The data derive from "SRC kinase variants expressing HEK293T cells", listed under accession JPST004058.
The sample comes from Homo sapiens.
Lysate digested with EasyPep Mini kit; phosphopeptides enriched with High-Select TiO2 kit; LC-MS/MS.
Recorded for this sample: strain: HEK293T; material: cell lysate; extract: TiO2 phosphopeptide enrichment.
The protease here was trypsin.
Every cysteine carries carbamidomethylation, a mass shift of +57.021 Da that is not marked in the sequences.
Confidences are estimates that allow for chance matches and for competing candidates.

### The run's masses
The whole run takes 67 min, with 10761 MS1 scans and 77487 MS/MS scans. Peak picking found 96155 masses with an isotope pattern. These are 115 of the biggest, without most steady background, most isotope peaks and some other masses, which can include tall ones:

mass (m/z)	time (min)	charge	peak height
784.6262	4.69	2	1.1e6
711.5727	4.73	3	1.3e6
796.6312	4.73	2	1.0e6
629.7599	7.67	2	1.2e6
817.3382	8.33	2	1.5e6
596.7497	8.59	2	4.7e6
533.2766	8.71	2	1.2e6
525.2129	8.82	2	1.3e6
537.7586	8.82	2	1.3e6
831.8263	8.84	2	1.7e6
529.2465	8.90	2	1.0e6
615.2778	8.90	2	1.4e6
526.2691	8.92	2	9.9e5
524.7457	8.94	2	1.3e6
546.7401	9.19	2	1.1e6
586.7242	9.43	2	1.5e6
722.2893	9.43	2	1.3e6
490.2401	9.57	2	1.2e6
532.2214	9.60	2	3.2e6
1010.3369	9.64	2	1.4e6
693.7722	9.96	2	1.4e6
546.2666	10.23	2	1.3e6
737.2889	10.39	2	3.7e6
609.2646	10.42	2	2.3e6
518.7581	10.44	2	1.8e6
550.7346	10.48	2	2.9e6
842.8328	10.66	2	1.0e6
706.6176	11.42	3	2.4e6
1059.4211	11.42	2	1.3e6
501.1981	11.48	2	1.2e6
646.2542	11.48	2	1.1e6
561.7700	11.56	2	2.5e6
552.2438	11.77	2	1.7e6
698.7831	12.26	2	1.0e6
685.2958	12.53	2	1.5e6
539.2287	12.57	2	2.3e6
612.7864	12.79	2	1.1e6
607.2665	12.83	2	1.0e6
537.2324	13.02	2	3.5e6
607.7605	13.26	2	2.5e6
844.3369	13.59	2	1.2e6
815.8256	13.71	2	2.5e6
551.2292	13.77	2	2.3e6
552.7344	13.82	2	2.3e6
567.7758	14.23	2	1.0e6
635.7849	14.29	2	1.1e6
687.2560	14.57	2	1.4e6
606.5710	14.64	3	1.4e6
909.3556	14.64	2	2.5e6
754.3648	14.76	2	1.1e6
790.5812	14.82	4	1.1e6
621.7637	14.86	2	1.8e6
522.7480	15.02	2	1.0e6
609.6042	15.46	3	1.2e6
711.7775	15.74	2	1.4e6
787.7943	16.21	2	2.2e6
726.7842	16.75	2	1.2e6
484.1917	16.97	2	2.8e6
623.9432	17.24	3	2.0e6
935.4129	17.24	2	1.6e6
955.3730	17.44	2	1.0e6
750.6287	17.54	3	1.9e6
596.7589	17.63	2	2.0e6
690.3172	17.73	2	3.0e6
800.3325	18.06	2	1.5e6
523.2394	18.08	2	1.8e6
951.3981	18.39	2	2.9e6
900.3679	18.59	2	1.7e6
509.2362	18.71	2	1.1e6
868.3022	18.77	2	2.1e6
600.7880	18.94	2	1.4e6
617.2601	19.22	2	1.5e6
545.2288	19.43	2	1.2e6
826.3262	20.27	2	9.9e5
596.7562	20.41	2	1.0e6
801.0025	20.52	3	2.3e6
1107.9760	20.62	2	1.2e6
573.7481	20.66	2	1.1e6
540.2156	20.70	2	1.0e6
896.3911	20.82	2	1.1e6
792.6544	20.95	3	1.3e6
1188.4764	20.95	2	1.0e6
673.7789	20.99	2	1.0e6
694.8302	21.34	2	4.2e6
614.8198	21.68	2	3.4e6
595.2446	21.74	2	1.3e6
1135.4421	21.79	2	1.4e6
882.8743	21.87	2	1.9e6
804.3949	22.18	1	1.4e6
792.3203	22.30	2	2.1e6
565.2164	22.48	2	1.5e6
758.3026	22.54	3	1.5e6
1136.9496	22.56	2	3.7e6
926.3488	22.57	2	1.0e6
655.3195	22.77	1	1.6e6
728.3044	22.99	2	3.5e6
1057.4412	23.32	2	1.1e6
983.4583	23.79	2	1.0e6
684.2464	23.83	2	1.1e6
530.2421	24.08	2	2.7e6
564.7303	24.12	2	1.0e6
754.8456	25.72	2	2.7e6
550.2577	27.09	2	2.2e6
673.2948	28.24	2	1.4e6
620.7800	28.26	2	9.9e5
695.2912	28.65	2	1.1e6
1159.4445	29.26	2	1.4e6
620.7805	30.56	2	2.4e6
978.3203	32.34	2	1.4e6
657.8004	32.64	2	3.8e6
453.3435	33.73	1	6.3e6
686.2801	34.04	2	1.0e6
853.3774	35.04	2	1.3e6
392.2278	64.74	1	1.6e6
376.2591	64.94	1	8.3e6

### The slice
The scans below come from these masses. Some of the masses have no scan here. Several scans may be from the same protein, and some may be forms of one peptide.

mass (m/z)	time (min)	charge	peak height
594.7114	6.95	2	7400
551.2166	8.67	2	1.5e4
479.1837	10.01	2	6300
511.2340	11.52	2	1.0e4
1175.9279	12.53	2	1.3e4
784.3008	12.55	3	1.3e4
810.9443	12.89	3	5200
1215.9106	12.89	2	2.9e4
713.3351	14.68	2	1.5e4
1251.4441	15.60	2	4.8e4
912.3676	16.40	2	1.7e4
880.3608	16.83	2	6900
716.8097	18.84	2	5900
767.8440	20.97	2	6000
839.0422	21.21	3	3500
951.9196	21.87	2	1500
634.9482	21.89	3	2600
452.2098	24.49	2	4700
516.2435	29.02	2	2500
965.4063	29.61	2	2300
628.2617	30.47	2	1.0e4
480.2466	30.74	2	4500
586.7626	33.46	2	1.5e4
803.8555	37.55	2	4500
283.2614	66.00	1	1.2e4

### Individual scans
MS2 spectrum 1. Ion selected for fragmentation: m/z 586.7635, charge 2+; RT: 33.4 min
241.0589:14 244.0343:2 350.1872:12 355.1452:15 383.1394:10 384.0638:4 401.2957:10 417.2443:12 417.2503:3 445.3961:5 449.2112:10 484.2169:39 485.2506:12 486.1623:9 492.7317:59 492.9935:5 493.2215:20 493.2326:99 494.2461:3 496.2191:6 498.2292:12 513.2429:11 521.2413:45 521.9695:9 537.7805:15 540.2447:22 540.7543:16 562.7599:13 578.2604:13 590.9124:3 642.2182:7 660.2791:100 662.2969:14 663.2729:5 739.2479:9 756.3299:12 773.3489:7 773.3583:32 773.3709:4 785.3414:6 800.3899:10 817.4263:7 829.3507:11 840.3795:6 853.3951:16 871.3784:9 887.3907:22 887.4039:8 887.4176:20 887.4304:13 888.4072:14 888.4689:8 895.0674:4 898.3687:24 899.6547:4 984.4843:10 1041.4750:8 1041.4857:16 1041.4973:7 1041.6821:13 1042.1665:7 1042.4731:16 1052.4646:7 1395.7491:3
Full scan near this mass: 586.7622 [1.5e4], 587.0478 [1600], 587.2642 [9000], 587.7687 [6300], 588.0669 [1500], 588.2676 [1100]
Peptide candidates: {"MGPNIY(ph)ELR": "very high"}
From: Protein NipSnap homolog 1 (NIPSNAP1, Q9BPW8)
Peak assignments: y3 (417.24); y4 (660.28); y5 (773.36); y6 (887.40); y7++ (492.73); y8 (1041.48); y8++ (521.24); b5 (513.24); y5-NH3 (756.33); y7-NH3++ (484.22); b4-NH3 (383.14); b5-NH3 (496.22); b6-NH3 (739.25); a5 (485.25); p-H3PO4++ (537.78); IY(ph)E internal (486.16)

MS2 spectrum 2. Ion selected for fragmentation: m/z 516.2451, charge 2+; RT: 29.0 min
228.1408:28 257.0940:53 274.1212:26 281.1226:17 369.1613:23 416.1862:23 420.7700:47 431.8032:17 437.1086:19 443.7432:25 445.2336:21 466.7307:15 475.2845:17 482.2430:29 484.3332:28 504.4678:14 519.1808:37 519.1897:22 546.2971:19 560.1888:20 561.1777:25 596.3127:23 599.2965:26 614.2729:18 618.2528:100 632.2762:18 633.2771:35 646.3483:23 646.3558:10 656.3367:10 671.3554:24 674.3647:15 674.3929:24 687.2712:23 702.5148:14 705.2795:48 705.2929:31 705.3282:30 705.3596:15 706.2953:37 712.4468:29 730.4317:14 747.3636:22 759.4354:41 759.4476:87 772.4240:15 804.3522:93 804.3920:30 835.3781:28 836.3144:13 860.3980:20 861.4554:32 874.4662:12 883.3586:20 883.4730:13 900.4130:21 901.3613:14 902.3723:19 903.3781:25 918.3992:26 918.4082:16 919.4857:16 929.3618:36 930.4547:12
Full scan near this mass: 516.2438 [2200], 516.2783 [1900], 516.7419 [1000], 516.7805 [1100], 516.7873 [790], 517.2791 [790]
Peptide candidates: {"LNVSDLY(ph)K": "very high"}
From: Meiosis regulator and mRNA stability factor 1 (MARF1, Q9Y4F3)
Peak assignments: y4 (618.25); y5 (705.28); y6 (804.35); y7 (918.40); y5-H2O (687.27); y7-NH3 (901.36)

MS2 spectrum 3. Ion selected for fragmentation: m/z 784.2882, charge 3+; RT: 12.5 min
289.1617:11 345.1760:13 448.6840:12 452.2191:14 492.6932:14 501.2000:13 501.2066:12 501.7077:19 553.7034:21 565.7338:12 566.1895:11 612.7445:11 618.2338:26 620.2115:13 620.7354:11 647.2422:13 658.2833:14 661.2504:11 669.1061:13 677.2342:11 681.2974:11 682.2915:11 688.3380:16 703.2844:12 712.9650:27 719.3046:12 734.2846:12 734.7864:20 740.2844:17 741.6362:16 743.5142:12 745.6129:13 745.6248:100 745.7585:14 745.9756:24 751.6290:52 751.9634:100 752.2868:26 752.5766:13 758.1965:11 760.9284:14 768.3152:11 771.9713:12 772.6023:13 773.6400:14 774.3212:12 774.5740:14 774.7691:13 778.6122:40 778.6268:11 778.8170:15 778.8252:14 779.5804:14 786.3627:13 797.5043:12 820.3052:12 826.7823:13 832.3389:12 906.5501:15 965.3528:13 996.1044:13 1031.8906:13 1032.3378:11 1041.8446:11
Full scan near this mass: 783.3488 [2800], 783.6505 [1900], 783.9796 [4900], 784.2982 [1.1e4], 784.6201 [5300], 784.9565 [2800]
Peptide candidates: {"HLDGEEDGSSDQS(ph)QAS(ph)GTTGGR": "very low", "HLDGEEDGS(ph)SDQSQAS(ph)GTTGGR": "very low", "HLDGEEDGSS(ph)DQSQAS(ph)GTTGGR": "very low"}
The peaks do not settle the modification site.
From: Melanoma-associated antigen D2 (MAGED2, Q9UNF1), if the peptide is right
Peak assignments, assuming the first: y3 (289.16); b6 (681.30); y8-H3PO4 (688.34); y8-H2O (768.32); y9-H2O++ (448.68); y16-H2O++ (826.78); y20-H2O++ (1041.84); b14-H3PO4++ (734.28); b14-NH3++ (774.77); p-H3PO4+++ (751.63); p-NH3+++ (778.61); b14-H3PO4++ M+1 (734.79); p-H3PO4+++ M+1 (751.96)

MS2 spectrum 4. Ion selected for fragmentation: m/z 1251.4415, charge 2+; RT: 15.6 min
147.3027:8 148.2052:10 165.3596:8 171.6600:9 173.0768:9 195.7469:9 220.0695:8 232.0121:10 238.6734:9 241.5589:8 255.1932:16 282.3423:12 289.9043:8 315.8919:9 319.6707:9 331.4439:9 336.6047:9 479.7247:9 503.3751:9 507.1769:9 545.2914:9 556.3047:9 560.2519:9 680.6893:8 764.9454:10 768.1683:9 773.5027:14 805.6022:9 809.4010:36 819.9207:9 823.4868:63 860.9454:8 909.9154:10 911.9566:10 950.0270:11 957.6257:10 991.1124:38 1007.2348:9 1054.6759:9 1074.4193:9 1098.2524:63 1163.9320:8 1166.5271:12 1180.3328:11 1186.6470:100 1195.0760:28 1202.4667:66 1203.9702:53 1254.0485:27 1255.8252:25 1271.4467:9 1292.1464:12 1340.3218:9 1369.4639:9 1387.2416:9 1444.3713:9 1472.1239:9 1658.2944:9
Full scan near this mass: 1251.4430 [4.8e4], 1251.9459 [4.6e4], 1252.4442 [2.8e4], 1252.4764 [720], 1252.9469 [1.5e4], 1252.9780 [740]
Peptide candidates: not identified

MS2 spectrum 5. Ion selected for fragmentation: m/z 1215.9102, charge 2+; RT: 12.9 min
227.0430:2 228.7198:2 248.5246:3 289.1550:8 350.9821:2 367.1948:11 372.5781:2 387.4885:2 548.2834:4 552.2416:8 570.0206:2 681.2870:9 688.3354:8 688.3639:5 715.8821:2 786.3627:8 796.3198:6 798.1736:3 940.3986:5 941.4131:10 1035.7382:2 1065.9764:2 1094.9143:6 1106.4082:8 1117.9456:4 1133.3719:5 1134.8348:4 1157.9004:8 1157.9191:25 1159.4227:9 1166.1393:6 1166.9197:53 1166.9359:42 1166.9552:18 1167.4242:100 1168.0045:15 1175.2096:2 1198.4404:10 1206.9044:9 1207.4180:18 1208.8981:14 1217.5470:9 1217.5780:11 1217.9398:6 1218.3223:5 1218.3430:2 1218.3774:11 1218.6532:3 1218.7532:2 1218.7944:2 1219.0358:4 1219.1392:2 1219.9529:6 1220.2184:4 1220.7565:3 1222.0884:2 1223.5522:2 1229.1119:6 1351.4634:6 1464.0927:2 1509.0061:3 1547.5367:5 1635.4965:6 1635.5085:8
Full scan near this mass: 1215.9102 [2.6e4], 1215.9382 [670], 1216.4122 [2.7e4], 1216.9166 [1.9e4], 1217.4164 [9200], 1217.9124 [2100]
Peptide candidates: {"HLDGEEDGSS(ph)DQS(ph)QAS(ph)GTTGGR": "very low", "HLDGEEDGS(ph)S(ph)DQSQAS(ph)GTTGGR": "very low", "HLDGEEDGS(ph)SDQS(ph)QAS(ph)GTTGGR": "very low"}
The peaks do not settle the modification site.
From: Melanoma-associated antigen D2 (MAGED2, Q9UNF1), if the peptide is right
Peak assignments, assuming the first: y6 (548.28); y15 (1635.51); b5 (552.24); b6 (681.29); b7 (796.32); y8-H3PO4 (688.34); b14-H3PO4 (1547.54); p-H3PO4++ (1166.92); p-H2O++ (1206.90); p-NH3++ (1207.42); p-H3PO4++ M+1 (1167.42)

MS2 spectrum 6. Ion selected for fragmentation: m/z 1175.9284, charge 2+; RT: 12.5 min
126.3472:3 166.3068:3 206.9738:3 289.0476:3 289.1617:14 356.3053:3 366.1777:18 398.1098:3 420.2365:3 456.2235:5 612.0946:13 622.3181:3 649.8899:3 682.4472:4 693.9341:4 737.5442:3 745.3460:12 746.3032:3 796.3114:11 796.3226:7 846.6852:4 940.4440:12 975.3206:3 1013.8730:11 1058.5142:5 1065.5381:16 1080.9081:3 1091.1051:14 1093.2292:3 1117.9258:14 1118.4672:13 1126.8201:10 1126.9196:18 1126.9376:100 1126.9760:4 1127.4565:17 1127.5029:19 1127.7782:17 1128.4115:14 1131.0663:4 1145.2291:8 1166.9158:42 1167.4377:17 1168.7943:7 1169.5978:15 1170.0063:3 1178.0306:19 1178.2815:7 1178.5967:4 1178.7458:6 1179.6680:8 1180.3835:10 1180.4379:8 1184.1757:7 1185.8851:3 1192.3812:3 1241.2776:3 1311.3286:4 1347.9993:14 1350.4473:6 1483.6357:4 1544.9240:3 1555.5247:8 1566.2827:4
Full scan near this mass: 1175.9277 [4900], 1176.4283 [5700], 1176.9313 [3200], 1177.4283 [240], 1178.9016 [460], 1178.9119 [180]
Peptide candidates: {"HLDGEEDGSS(ph)DQSQAS(ph)GTTGGR": "very low", "HLDGEEDGSS(ph)DQS(ph)QASGTTGGR": "very low", "HLDGEEDGSS(ph)DQSQASGTT(ph)GGR": "very low", "HLDGEEDGS(ph)SDQSQAS(ph)GTTGGR": "very low"}
The peaks do not settle the modification site.
From: Melanoma-associated antigen D2 (MAGED2, Q9UNF1), if the peptide is right
Peak assignments, assuming the first: y3 (289.16); b3 (366.18); b7 (796.31); b12 (1350.45); p-H3PO4++ (1126.94); p-H2O++ (1166.92)

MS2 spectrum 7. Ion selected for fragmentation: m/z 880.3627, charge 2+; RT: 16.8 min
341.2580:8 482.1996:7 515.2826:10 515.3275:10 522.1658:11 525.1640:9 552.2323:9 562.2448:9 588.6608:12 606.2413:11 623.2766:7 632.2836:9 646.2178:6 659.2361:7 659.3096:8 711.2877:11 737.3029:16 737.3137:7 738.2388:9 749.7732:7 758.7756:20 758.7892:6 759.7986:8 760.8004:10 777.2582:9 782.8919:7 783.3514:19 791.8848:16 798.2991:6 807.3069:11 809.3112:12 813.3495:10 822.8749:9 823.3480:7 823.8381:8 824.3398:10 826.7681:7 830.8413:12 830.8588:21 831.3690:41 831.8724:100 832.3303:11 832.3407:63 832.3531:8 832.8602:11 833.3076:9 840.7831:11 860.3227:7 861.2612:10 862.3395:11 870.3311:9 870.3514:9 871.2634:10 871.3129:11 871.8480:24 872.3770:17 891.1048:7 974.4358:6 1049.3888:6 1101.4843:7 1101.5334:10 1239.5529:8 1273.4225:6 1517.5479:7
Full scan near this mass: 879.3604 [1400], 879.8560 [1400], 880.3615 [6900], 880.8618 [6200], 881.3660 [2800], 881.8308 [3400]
Peptide candidates: {"(pyro)-QKS(ph)DHGAY(ph)SQSPAIK": "low", "(pyro)-QKSDHGAY(ph)S(ph)QSPAIK": "very low", "(pyro)-QKS(ph)DHGAYS(ph)QSPAIK": "very low", "(pyro)-QKSDHGAY(ph)SQS(ph)PAIK": "very low"}
The peaks do not settle the modification site.
From: DDB1- and CUL4-associated factor 1 (DCAF1, Q9Y4B6)
Peak assignments, assuming the first: y5 (515.33); y10 (1101.48); y13++ (760.80); b4 (522.17); b5 (659.24); b14++ (807.31); b14-H2O++ (798.30); p-H3PO4++ (831.37); p-NH3++ (871.85)

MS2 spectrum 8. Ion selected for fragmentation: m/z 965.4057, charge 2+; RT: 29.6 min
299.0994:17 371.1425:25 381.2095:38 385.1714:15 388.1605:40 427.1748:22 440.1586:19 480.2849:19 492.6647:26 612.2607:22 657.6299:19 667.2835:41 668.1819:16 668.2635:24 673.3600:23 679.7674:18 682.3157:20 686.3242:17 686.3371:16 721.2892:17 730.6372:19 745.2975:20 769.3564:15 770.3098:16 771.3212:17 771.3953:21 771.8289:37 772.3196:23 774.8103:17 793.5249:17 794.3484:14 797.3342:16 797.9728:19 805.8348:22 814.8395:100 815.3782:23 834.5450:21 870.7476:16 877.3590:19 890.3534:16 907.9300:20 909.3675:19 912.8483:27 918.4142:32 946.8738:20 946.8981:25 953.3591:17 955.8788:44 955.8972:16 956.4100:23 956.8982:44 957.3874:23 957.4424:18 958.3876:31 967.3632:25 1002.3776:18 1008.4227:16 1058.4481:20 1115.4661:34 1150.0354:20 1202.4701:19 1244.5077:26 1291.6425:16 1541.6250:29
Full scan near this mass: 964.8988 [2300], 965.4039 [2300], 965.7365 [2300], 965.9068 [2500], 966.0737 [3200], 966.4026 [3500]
Peptide candidates: no reliable match

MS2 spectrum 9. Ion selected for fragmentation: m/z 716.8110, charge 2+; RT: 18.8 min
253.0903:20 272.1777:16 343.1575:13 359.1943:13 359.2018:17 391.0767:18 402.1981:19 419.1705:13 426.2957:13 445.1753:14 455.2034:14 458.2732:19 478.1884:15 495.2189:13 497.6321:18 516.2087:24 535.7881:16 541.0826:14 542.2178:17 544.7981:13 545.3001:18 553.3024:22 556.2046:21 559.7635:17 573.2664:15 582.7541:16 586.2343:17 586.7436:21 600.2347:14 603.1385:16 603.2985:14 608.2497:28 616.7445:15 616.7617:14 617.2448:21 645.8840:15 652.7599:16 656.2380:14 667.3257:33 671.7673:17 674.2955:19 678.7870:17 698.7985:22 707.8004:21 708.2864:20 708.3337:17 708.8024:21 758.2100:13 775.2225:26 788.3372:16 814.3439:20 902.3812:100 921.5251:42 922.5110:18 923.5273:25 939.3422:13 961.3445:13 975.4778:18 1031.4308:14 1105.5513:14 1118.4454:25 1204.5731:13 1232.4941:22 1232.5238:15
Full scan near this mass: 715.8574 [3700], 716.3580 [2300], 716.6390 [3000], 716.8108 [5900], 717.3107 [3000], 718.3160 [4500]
Peptide candidates: {"SLNSENSY(ph)VSPR": "very high"}
From: E3 ubiquitin-protein ligase MARCHF7 (MARCHF7, Q9H992)
Peak assignments: y3 (359.20); y4 (458.27); y6 (788.34); y7 (902.38); y8 (1031.43); y8++ (516.21); y9 (1118.45); y10 (1232.49); y10++ (616.74); b4 (402.20); p-H2O++ (707.80); p-NH3++ (708.29); y10++ M+1 (617.24)

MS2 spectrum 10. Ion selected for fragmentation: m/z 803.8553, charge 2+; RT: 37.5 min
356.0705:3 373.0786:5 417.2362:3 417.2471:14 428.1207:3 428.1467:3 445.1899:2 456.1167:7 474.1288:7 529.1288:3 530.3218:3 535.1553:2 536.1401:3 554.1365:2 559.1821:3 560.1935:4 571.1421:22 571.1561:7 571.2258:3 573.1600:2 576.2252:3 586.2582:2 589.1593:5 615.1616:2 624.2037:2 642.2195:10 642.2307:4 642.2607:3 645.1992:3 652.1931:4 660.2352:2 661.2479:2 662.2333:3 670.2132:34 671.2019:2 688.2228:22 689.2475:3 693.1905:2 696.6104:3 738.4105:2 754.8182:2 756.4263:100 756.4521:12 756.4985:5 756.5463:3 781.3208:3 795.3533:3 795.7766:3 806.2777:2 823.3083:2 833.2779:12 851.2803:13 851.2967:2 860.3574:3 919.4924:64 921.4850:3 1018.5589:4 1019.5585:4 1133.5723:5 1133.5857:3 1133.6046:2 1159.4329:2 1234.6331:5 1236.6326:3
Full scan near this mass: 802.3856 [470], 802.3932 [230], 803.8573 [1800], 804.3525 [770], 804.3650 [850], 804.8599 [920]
Peptide candidates: {"EY(ph)TDVYPEIIER": "very high"}
From: Melanoma-associated antigen D2 (MAGED2, Q9UNF1) (or a close relative)
Peak assignments: y3 (417.25); y6 (756.43); y7 (919.49); y8 (1018.56); y9 (1133.59); y10 (1234.63); b2 (373.08); b3 (474.13); b4 (589.16); b5 (688.22); b6 (851.28); y6-H2O (738.41); b3-H2O (456.12); b4-H2O (571.14); b5-H2O (670.21); b6-H2O (833.28); Y(ph)TDV internal (559.18); y8 M+1 (1019.56)

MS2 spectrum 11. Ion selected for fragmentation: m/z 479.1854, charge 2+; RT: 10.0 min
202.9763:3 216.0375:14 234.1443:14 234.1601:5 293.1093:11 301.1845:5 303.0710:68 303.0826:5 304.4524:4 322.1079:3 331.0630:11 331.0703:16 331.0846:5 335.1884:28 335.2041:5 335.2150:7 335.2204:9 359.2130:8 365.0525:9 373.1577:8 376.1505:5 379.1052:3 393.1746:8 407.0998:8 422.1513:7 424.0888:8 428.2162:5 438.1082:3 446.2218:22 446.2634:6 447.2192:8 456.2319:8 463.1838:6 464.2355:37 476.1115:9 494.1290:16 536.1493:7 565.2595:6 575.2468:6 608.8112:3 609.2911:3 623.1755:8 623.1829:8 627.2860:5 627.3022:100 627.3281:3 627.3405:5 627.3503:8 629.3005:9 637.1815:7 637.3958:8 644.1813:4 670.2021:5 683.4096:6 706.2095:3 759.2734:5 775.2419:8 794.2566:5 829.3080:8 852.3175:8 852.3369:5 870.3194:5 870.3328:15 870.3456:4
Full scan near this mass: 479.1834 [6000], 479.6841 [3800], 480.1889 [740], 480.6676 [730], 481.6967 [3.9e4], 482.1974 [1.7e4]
Peptide candidates: {"SY(ph)YETSK": "very high"}
From: Melanoma-associated antigen D2 (MAGED2, Q9UNF1)
Peak assignments: y2 (234.14); y3 (335.19); y4 (464.24); y5 (627.30); y6 (870.33); b2 (331.07); b3 (494.13); b4 (623.18); y4-H2O (446.22); y5-H2O (609.29); y6-H2O (852.32); b5-H2O (706.21); a2 (303.07); Y(ph)Y-CO internal (379.11); Y(ph)Y internal (407.10)

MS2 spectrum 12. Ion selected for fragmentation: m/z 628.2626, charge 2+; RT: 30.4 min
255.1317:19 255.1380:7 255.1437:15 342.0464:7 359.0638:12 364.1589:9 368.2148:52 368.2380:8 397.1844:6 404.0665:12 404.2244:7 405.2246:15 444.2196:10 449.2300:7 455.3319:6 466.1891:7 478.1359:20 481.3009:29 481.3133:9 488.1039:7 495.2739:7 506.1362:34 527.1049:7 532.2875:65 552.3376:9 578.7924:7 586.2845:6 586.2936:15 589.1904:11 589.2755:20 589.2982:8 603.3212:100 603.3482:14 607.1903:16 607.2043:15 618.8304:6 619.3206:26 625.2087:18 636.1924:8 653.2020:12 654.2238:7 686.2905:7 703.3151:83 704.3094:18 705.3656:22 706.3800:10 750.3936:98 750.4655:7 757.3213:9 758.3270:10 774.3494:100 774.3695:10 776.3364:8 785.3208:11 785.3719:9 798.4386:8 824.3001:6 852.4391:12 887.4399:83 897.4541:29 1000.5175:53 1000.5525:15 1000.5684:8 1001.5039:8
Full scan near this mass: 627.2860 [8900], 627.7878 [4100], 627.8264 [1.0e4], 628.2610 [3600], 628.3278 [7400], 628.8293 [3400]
Peptide candidates: {"Y(ph)DFFAQQTR": "very high"}
From: Mesoderm induction early response protein 1 (MIER1, Q8N108)
Peak assignments: y3 (404.22); y4 (532.29); y5 (603.32); y6 (750.39); y7 (897.45); y7++ (449.23); b2 (359.06); b3 (506.14); b4 (653.20); y5-NH3 (586.29); a3 (478.14); a4 (625.21)

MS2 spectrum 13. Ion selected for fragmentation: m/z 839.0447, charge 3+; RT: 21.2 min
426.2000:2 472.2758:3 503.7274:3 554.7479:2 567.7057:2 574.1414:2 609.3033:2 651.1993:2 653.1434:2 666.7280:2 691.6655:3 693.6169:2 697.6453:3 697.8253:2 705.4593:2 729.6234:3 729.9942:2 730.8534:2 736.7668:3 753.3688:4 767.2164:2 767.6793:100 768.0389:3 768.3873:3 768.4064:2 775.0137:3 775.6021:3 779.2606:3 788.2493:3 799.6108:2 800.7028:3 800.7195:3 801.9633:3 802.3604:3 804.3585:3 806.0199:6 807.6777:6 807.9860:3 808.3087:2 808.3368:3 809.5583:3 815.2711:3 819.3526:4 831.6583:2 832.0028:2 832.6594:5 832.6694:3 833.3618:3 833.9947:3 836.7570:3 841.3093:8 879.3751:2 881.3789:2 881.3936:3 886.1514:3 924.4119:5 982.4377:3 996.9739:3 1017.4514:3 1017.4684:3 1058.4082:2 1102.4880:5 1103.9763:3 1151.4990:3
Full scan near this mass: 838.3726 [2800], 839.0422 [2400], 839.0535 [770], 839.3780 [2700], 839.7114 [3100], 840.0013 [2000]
Peptide candidates: {"DVPGGGPSSSAPAGAEADGPKAS(ph)PEAR": "low"}
From: MICAL-like protein 1 (MICALL1, Q8N3F8), if the peptide is right
Peak assignments: y16++ (802.36); y18++ (881.39); y24++ (1102.49); y25+++ (767.68); y26+++ (800.70); b5 (426.20); y16-H3PO4++ (753.37); p-NH3+++ (833.36)

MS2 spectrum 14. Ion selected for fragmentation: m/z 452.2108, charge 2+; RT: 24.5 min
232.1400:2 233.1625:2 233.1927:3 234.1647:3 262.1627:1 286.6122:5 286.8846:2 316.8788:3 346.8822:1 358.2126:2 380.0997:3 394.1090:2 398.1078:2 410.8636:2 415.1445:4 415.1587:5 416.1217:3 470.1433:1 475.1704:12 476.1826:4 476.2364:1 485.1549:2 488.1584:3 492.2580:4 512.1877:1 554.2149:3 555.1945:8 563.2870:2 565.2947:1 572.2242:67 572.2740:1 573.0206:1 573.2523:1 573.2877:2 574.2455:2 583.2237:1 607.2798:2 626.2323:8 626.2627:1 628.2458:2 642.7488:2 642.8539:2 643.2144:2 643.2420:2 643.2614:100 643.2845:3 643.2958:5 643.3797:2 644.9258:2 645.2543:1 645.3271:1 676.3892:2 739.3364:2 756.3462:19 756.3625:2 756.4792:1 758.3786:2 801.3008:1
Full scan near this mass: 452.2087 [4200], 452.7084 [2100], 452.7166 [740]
Peptide candidates: {"FLAPY(ph)GR": "very high"}
From: GTP-binding protein 8 (GTPBP8, Q8N3Z3)
Peak assignments: y2 (232.14); y3 (475.17); y4 (572.22); y4++ (286.61); y5 (643.26); y6 (756.35); y4-H2O (554.21); y4-NH3 (555.19); y5-NH3 (626.23); a2 (233.16)

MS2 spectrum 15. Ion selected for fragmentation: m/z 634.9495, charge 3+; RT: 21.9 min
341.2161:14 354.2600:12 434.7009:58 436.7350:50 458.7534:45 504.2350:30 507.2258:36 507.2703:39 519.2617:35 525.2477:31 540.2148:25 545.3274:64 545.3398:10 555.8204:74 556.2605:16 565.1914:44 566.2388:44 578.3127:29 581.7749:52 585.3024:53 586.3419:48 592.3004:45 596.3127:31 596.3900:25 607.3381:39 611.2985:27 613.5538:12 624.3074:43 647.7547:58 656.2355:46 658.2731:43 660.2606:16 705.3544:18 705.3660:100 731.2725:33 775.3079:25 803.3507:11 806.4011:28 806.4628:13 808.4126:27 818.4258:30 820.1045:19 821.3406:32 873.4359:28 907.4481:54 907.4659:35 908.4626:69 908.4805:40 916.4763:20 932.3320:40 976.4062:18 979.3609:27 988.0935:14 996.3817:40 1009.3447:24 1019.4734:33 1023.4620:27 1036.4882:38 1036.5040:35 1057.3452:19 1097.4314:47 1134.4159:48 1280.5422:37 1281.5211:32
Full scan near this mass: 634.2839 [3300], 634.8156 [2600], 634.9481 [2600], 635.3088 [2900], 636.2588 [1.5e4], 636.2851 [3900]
Peptide candidates: {"HATNTVY(ph)ETTCTPISK": "high"}
From: 1-phosphatidylinositol 4,5-bisphosphate phosphodiesterase eta-1 (PLCH1, Q4KWH8)
Peak assignments: y5 (545.33); y6 (705.35); y7 (806.40); y8 (907.45); y9 (1036.50); b5 (525.25); b6 (624.31); b8 (996.38); b9 (1097.43); y9-NH3 (1019.47); b5-H2O (507.23); b8-NH3 (979.36); b9-H2O++ (540.21); a6 (596.31)

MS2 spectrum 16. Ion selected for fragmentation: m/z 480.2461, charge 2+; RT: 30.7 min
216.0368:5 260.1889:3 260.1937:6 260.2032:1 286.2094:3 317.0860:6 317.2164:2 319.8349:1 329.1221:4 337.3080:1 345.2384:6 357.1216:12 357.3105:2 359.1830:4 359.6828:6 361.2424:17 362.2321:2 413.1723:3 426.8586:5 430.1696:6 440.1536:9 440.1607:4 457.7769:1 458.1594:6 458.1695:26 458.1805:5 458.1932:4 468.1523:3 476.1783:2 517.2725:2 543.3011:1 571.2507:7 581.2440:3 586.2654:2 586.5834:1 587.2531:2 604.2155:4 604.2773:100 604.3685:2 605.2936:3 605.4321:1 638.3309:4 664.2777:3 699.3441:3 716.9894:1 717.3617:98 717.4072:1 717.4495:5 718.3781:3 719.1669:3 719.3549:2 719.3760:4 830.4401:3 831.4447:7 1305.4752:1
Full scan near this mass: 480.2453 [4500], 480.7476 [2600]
Peptide candidates: {"EIIY(ph)TLK": "low", "EILY(ph)TLK": "low"}
The sequence fits with Ile and with Leu.
From: Gamma-tubulin complex component 2 (TUBGCP2, Q9BSJ2) (or a close relative)
Peak assignments, assuming the first: y2 (260.19); y3 (361.24); y4 (604.28); y5 (717.36); y5++ (359.18); y6 (830.44); y4-H2O (586.27); y4-NH3 (587.25); y5-H2O (699.34); b4-H2O (581.24); IY(ph) internal (357.12); IY(ph)T-H2O internal (440.16); IY(ph)T internal (458.17); IIY(ph)T internal (571.25)

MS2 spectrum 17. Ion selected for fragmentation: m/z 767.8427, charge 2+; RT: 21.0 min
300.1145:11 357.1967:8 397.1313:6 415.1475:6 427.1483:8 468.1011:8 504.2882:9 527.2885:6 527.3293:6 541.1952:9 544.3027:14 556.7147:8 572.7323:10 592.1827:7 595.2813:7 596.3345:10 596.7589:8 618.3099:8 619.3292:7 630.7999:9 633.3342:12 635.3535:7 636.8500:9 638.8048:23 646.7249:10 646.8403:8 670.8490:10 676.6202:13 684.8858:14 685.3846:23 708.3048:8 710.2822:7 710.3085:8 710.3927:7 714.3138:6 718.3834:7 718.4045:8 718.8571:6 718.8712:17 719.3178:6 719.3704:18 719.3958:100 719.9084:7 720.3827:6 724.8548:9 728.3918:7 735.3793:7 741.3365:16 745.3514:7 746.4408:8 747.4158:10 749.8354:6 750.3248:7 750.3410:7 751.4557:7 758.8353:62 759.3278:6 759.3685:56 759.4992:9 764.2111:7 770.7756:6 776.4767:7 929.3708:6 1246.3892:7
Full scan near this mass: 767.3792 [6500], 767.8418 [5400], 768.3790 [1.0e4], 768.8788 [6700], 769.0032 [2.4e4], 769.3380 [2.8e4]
Peptide candidates: {"EESSY(ph)ILESNRK": "moderate", "EESS(ph)YILESNRK": "very low"}
The peaks do not settle the modification site.
From: Protein RUFY3 (RUFY3, Q7L099)
Peak assignments, assuming the first: y4 (504.29); y5 (633.33); y9++ (595.28); y10++ (638.80); y6-H2O (728.39); b4-H2O (415.15); p-H3PO4++ (718.86); p-H2O++ (758.84); p-NH3++ (759.33)

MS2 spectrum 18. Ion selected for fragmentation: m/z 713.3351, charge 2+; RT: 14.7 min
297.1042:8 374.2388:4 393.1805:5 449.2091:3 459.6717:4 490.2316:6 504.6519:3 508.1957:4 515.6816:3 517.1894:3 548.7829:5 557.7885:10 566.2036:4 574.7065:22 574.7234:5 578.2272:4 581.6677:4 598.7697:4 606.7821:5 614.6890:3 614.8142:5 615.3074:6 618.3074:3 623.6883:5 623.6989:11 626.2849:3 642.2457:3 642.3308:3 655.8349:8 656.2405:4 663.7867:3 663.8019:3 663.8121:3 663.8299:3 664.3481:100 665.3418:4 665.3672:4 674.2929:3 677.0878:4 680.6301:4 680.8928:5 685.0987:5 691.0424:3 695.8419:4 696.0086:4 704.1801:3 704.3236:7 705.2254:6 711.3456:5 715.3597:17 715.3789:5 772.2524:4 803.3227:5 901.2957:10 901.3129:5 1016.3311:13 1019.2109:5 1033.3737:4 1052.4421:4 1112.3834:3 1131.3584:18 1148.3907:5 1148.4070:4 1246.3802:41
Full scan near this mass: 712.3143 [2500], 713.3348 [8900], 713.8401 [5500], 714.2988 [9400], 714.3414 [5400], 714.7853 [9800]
Peptide candidates: {"VNSTT(ph)KPEDGGLK": "low", "VNS(ph)TTKPEDGGLK": "very low", "VNST(ph)TKPEDGGLK": "very low"}
The peaks do not settle the modification site.
From: DDB1- and CUL4-associated factor 1 (DCAF1, Q9Y4B6)
Peak assignments, assuming the first: y4 (374.24); y6 (618.31); y7 (715.36); y11++ (606.78); y12++ (663.80); b9 (1052.44); y11-H3PO4++ (557.79); y12-H3PO4++ (614.81); b11-H2O++ (574.72); p-H3PO4++ (664.35); p-H2O++ (704.32)

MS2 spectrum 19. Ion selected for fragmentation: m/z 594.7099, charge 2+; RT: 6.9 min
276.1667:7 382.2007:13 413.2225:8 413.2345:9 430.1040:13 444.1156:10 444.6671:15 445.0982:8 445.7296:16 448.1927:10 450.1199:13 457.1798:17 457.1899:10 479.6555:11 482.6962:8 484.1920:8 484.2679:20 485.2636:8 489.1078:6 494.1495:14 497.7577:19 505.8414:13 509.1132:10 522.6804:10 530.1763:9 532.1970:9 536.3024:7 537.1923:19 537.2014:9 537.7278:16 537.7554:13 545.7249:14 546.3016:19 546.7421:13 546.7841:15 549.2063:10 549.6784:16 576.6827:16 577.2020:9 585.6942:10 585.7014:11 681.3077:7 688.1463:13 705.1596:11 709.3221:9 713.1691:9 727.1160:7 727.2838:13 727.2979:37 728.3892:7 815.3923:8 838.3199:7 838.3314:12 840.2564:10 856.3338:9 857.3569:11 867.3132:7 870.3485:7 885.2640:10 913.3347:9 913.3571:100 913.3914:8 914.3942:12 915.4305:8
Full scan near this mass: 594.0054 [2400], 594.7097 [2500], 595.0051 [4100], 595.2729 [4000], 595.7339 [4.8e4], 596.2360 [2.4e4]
Peptide candidates: {"DCGEY(ph)AHTR": "very high"}
From: Small ribosomal subunit protein uS2m (MRPS2, Q9Y399)
Peak assignments: y2 (276.17); y3 (413.22); y4 (484.27); y5 (727.30); y6 (856.33); y7 (913.36); y7++ (457.18); y8++ (537.20); b5 (705.16); y6-H2O (838.32); b4-H2O (444.12); p-H3PO4++ (545.72); p-H2O++ (585.70); GEY(ph) internal (430.10)

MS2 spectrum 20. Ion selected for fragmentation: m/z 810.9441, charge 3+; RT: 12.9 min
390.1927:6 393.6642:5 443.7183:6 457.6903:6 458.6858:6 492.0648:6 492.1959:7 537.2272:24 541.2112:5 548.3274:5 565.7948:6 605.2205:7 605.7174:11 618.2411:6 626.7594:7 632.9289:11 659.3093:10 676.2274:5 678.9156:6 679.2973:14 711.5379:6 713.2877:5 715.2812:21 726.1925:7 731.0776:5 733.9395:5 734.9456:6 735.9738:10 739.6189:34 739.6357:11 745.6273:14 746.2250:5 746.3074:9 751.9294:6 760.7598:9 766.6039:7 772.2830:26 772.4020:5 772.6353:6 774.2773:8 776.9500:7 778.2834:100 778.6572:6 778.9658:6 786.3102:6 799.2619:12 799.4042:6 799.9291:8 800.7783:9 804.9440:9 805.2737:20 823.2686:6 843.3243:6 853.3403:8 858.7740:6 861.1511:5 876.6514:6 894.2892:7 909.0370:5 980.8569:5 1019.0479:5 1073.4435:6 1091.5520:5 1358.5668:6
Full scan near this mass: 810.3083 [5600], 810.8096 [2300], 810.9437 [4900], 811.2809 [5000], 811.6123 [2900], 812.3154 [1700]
Peptide candidates: unassigned

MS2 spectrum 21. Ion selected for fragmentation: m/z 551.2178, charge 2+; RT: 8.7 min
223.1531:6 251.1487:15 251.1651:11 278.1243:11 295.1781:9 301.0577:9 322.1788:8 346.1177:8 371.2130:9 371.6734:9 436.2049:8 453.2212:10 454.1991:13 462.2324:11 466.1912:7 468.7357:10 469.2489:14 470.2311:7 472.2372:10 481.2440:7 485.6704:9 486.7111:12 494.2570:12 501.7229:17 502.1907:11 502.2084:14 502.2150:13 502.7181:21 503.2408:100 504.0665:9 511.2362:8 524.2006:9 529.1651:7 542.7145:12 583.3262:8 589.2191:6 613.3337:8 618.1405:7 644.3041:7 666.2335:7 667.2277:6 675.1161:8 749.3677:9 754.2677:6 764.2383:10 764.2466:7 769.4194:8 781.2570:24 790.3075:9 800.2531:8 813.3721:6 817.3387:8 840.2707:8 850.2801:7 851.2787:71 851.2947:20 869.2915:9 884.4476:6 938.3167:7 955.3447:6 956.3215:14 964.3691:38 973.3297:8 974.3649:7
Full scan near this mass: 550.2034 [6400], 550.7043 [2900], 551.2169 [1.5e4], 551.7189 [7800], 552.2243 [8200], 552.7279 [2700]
Peptide candidates: {"HIGY(ph)DDSSK": "very high"}
From: S-adenosylmethionine synthase isoform type-2 (MAT2A, P31153)
Peak assignments: y4 (436.20); y7 (851.28); y8 (964.37); b2 (251.15); b5 (666.23); b6 (781.26); b7-H2O (850.28); a2 (223.15)

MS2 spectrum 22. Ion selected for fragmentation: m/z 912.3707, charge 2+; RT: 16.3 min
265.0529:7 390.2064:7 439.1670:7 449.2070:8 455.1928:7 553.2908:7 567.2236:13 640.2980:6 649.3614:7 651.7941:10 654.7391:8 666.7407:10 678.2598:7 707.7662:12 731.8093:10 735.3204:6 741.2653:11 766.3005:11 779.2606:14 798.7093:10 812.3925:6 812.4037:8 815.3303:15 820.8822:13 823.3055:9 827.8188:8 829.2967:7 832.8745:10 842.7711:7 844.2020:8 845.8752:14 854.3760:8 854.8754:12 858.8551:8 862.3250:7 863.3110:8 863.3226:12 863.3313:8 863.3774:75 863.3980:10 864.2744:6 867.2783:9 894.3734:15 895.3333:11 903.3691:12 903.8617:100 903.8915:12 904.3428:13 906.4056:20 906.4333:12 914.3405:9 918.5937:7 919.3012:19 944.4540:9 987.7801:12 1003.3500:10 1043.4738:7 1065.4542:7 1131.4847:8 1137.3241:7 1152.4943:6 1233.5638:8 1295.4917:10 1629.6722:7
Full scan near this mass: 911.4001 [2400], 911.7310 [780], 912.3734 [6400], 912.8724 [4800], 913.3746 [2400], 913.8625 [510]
Peptide candidates: {"GHTESCSCPLQQS(ph)PR": "high"}
From: cGMP-specific 3',5'-cyclic phosphodiesterase (PDE5A, O76074)
Peak assignments: y3 (439.17); y4 (567.22); y8 (1065.45); y9 (1152.49); y13 (1629.67); y13++ (815.33); b8 (919.30); y5-NH3 (678.26); y10-NH3 (1295.49); b7-H2O (741.27); p-H3PO4++ (863.38); p-H2O++ (903.37); p-NH3++ (903.86)

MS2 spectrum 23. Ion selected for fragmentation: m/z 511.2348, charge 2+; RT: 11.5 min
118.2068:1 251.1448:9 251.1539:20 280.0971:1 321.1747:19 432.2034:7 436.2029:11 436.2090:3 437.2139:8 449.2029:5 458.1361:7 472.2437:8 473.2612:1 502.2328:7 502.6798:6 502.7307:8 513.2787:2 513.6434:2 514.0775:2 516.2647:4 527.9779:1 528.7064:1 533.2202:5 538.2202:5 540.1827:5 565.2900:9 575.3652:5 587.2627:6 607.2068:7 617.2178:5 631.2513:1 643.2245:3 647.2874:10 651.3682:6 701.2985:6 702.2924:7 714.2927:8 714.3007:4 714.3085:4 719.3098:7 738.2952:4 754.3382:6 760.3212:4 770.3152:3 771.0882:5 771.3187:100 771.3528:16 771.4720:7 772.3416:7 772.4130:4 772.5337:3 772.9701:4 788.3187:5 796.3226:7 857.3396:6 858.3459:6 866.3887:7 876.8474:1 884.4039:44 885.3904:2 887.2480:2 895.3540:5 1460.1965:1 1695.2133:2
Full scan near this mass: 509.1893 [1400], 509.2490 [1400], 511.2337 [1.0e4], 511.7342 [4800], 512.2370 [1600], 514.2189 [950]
Against scan 21, the neutral mass is about 79.97 Da lighter. Shared peaks include scan 21's b2 and y4. Shifted by that mass: that scan's b6 to 701.30, y7 to 771.32, y8 to 884.40.
Peptide candidates: {"HIGYDDSSK": "very high"}
From: S-adenosylmethionine synthase isoform type-2 (MAT2A, P31153)
Peak assignments: y3 (321.17); y4 (436.20); y6 (714.29); y7 (771.32); y8 (884.40); b2 (251.15); b6 (701.30); b7 (788.32); y5-H2O (533.22); y8-H2O (866.39); b7-H2O (770.32); b8-H2O (857.34); p-H2O++ (502.23); IGYD internal (449.20); p-H2O++ M+1 (502.73)

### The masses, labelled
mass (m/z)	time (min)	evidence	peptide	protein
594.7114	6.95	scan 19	DCGEY(ph)AHTR	MRPS2
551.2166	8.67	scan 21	HIGY(ph)DDSSK	MAT2A
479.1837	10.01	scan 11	SY(ph)YETSK	MAGED2
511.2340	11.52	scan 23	HIGYDDSSK	MAT2A
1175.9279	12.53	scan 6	HLDGEEDGSS(ph)DQSQAS(ph)GTTGGR (only a guess)	MAGED2, if the peptide is right
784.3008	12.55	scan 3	HLDGEEDGSSDQS(ph)QAS(ph)GTTGGR (only a guess)	MAGED2, if the peptide is right
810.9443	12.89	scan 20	no label	-
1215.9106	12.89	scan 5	HLDGEEDGSS(ph)DQS(ph)QAS(ph)GTTGGR (only a guess)	MAGED2, if the peptide is right
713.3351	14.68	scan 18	VNSTT(ph)KPEDGGLK (site uncertain)	DCAF1
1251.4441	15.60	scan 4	no label	-
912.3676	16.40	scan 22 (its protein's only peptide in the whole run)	GHTESCSCPLQQS(ph)PR	PDE5A (rests on one peptide)
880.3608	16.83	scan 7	(pyro)-QKS(ph)DHGAY(ph)SQSPAIK (site uncertain)	DCAF1
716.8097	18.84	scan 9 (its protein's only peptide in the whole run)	SLNSENSY(ph)VSPR	MARCHF7 (rests on one peptide)
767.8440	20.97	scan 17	EESSY(ph)ILESNRK (site uncertain)	RUFY3
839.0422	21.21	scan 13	DVPGGGPSSSAPAGAEADGPKAS(ph)PEAR (uncertain)	MICALL1, if the peptide is right
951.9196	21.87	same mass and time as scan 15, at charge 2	HATNTVY(ph)ETTCTPISK	PLCH1
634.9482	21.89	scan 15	HATNTVY(ph)ETTCTPISK	PLCH1
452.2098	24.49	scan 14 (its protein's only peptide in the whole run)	FLAPY(ph)GR	GTPBP8 (rests on one peptide)
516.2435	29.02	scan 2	LNVSDLY(ph)K	MARF1
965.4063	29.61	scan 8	no label	-
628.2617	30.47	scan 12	Y(ph)DFFAQQTR	MIER1
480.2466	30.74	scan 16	EIIY(ph)TLK (I or L uncertain)	TUBGCP2 (or a close relative)
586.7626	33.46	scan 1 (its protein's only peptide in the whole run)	MGPNIY(ph)ELR	NIPSNAP1 (rests on one peptide)
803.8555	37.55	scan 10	EY(ph)TDVYPEIIER	MAGED2 (or a close relative)
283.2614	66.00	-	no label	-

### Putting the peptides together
- Scans 7 and 18: 2 peptides of DDB1- and CUL4-associated factor 1 (DCAF1, Q9Y4B6). These scans cover residues 253-265 and 977-991 of its 1507 residues.
- Scans 10 and 11: 2 peptides of Melanoma-associated antigen D2 (MAGED2, Q9UNF1). These scans cover residues 312-323 and 447-453 of its 606 residues. 1 of the peptides could also come from a close relative. Scans 3, 5 and 6 may belong here too.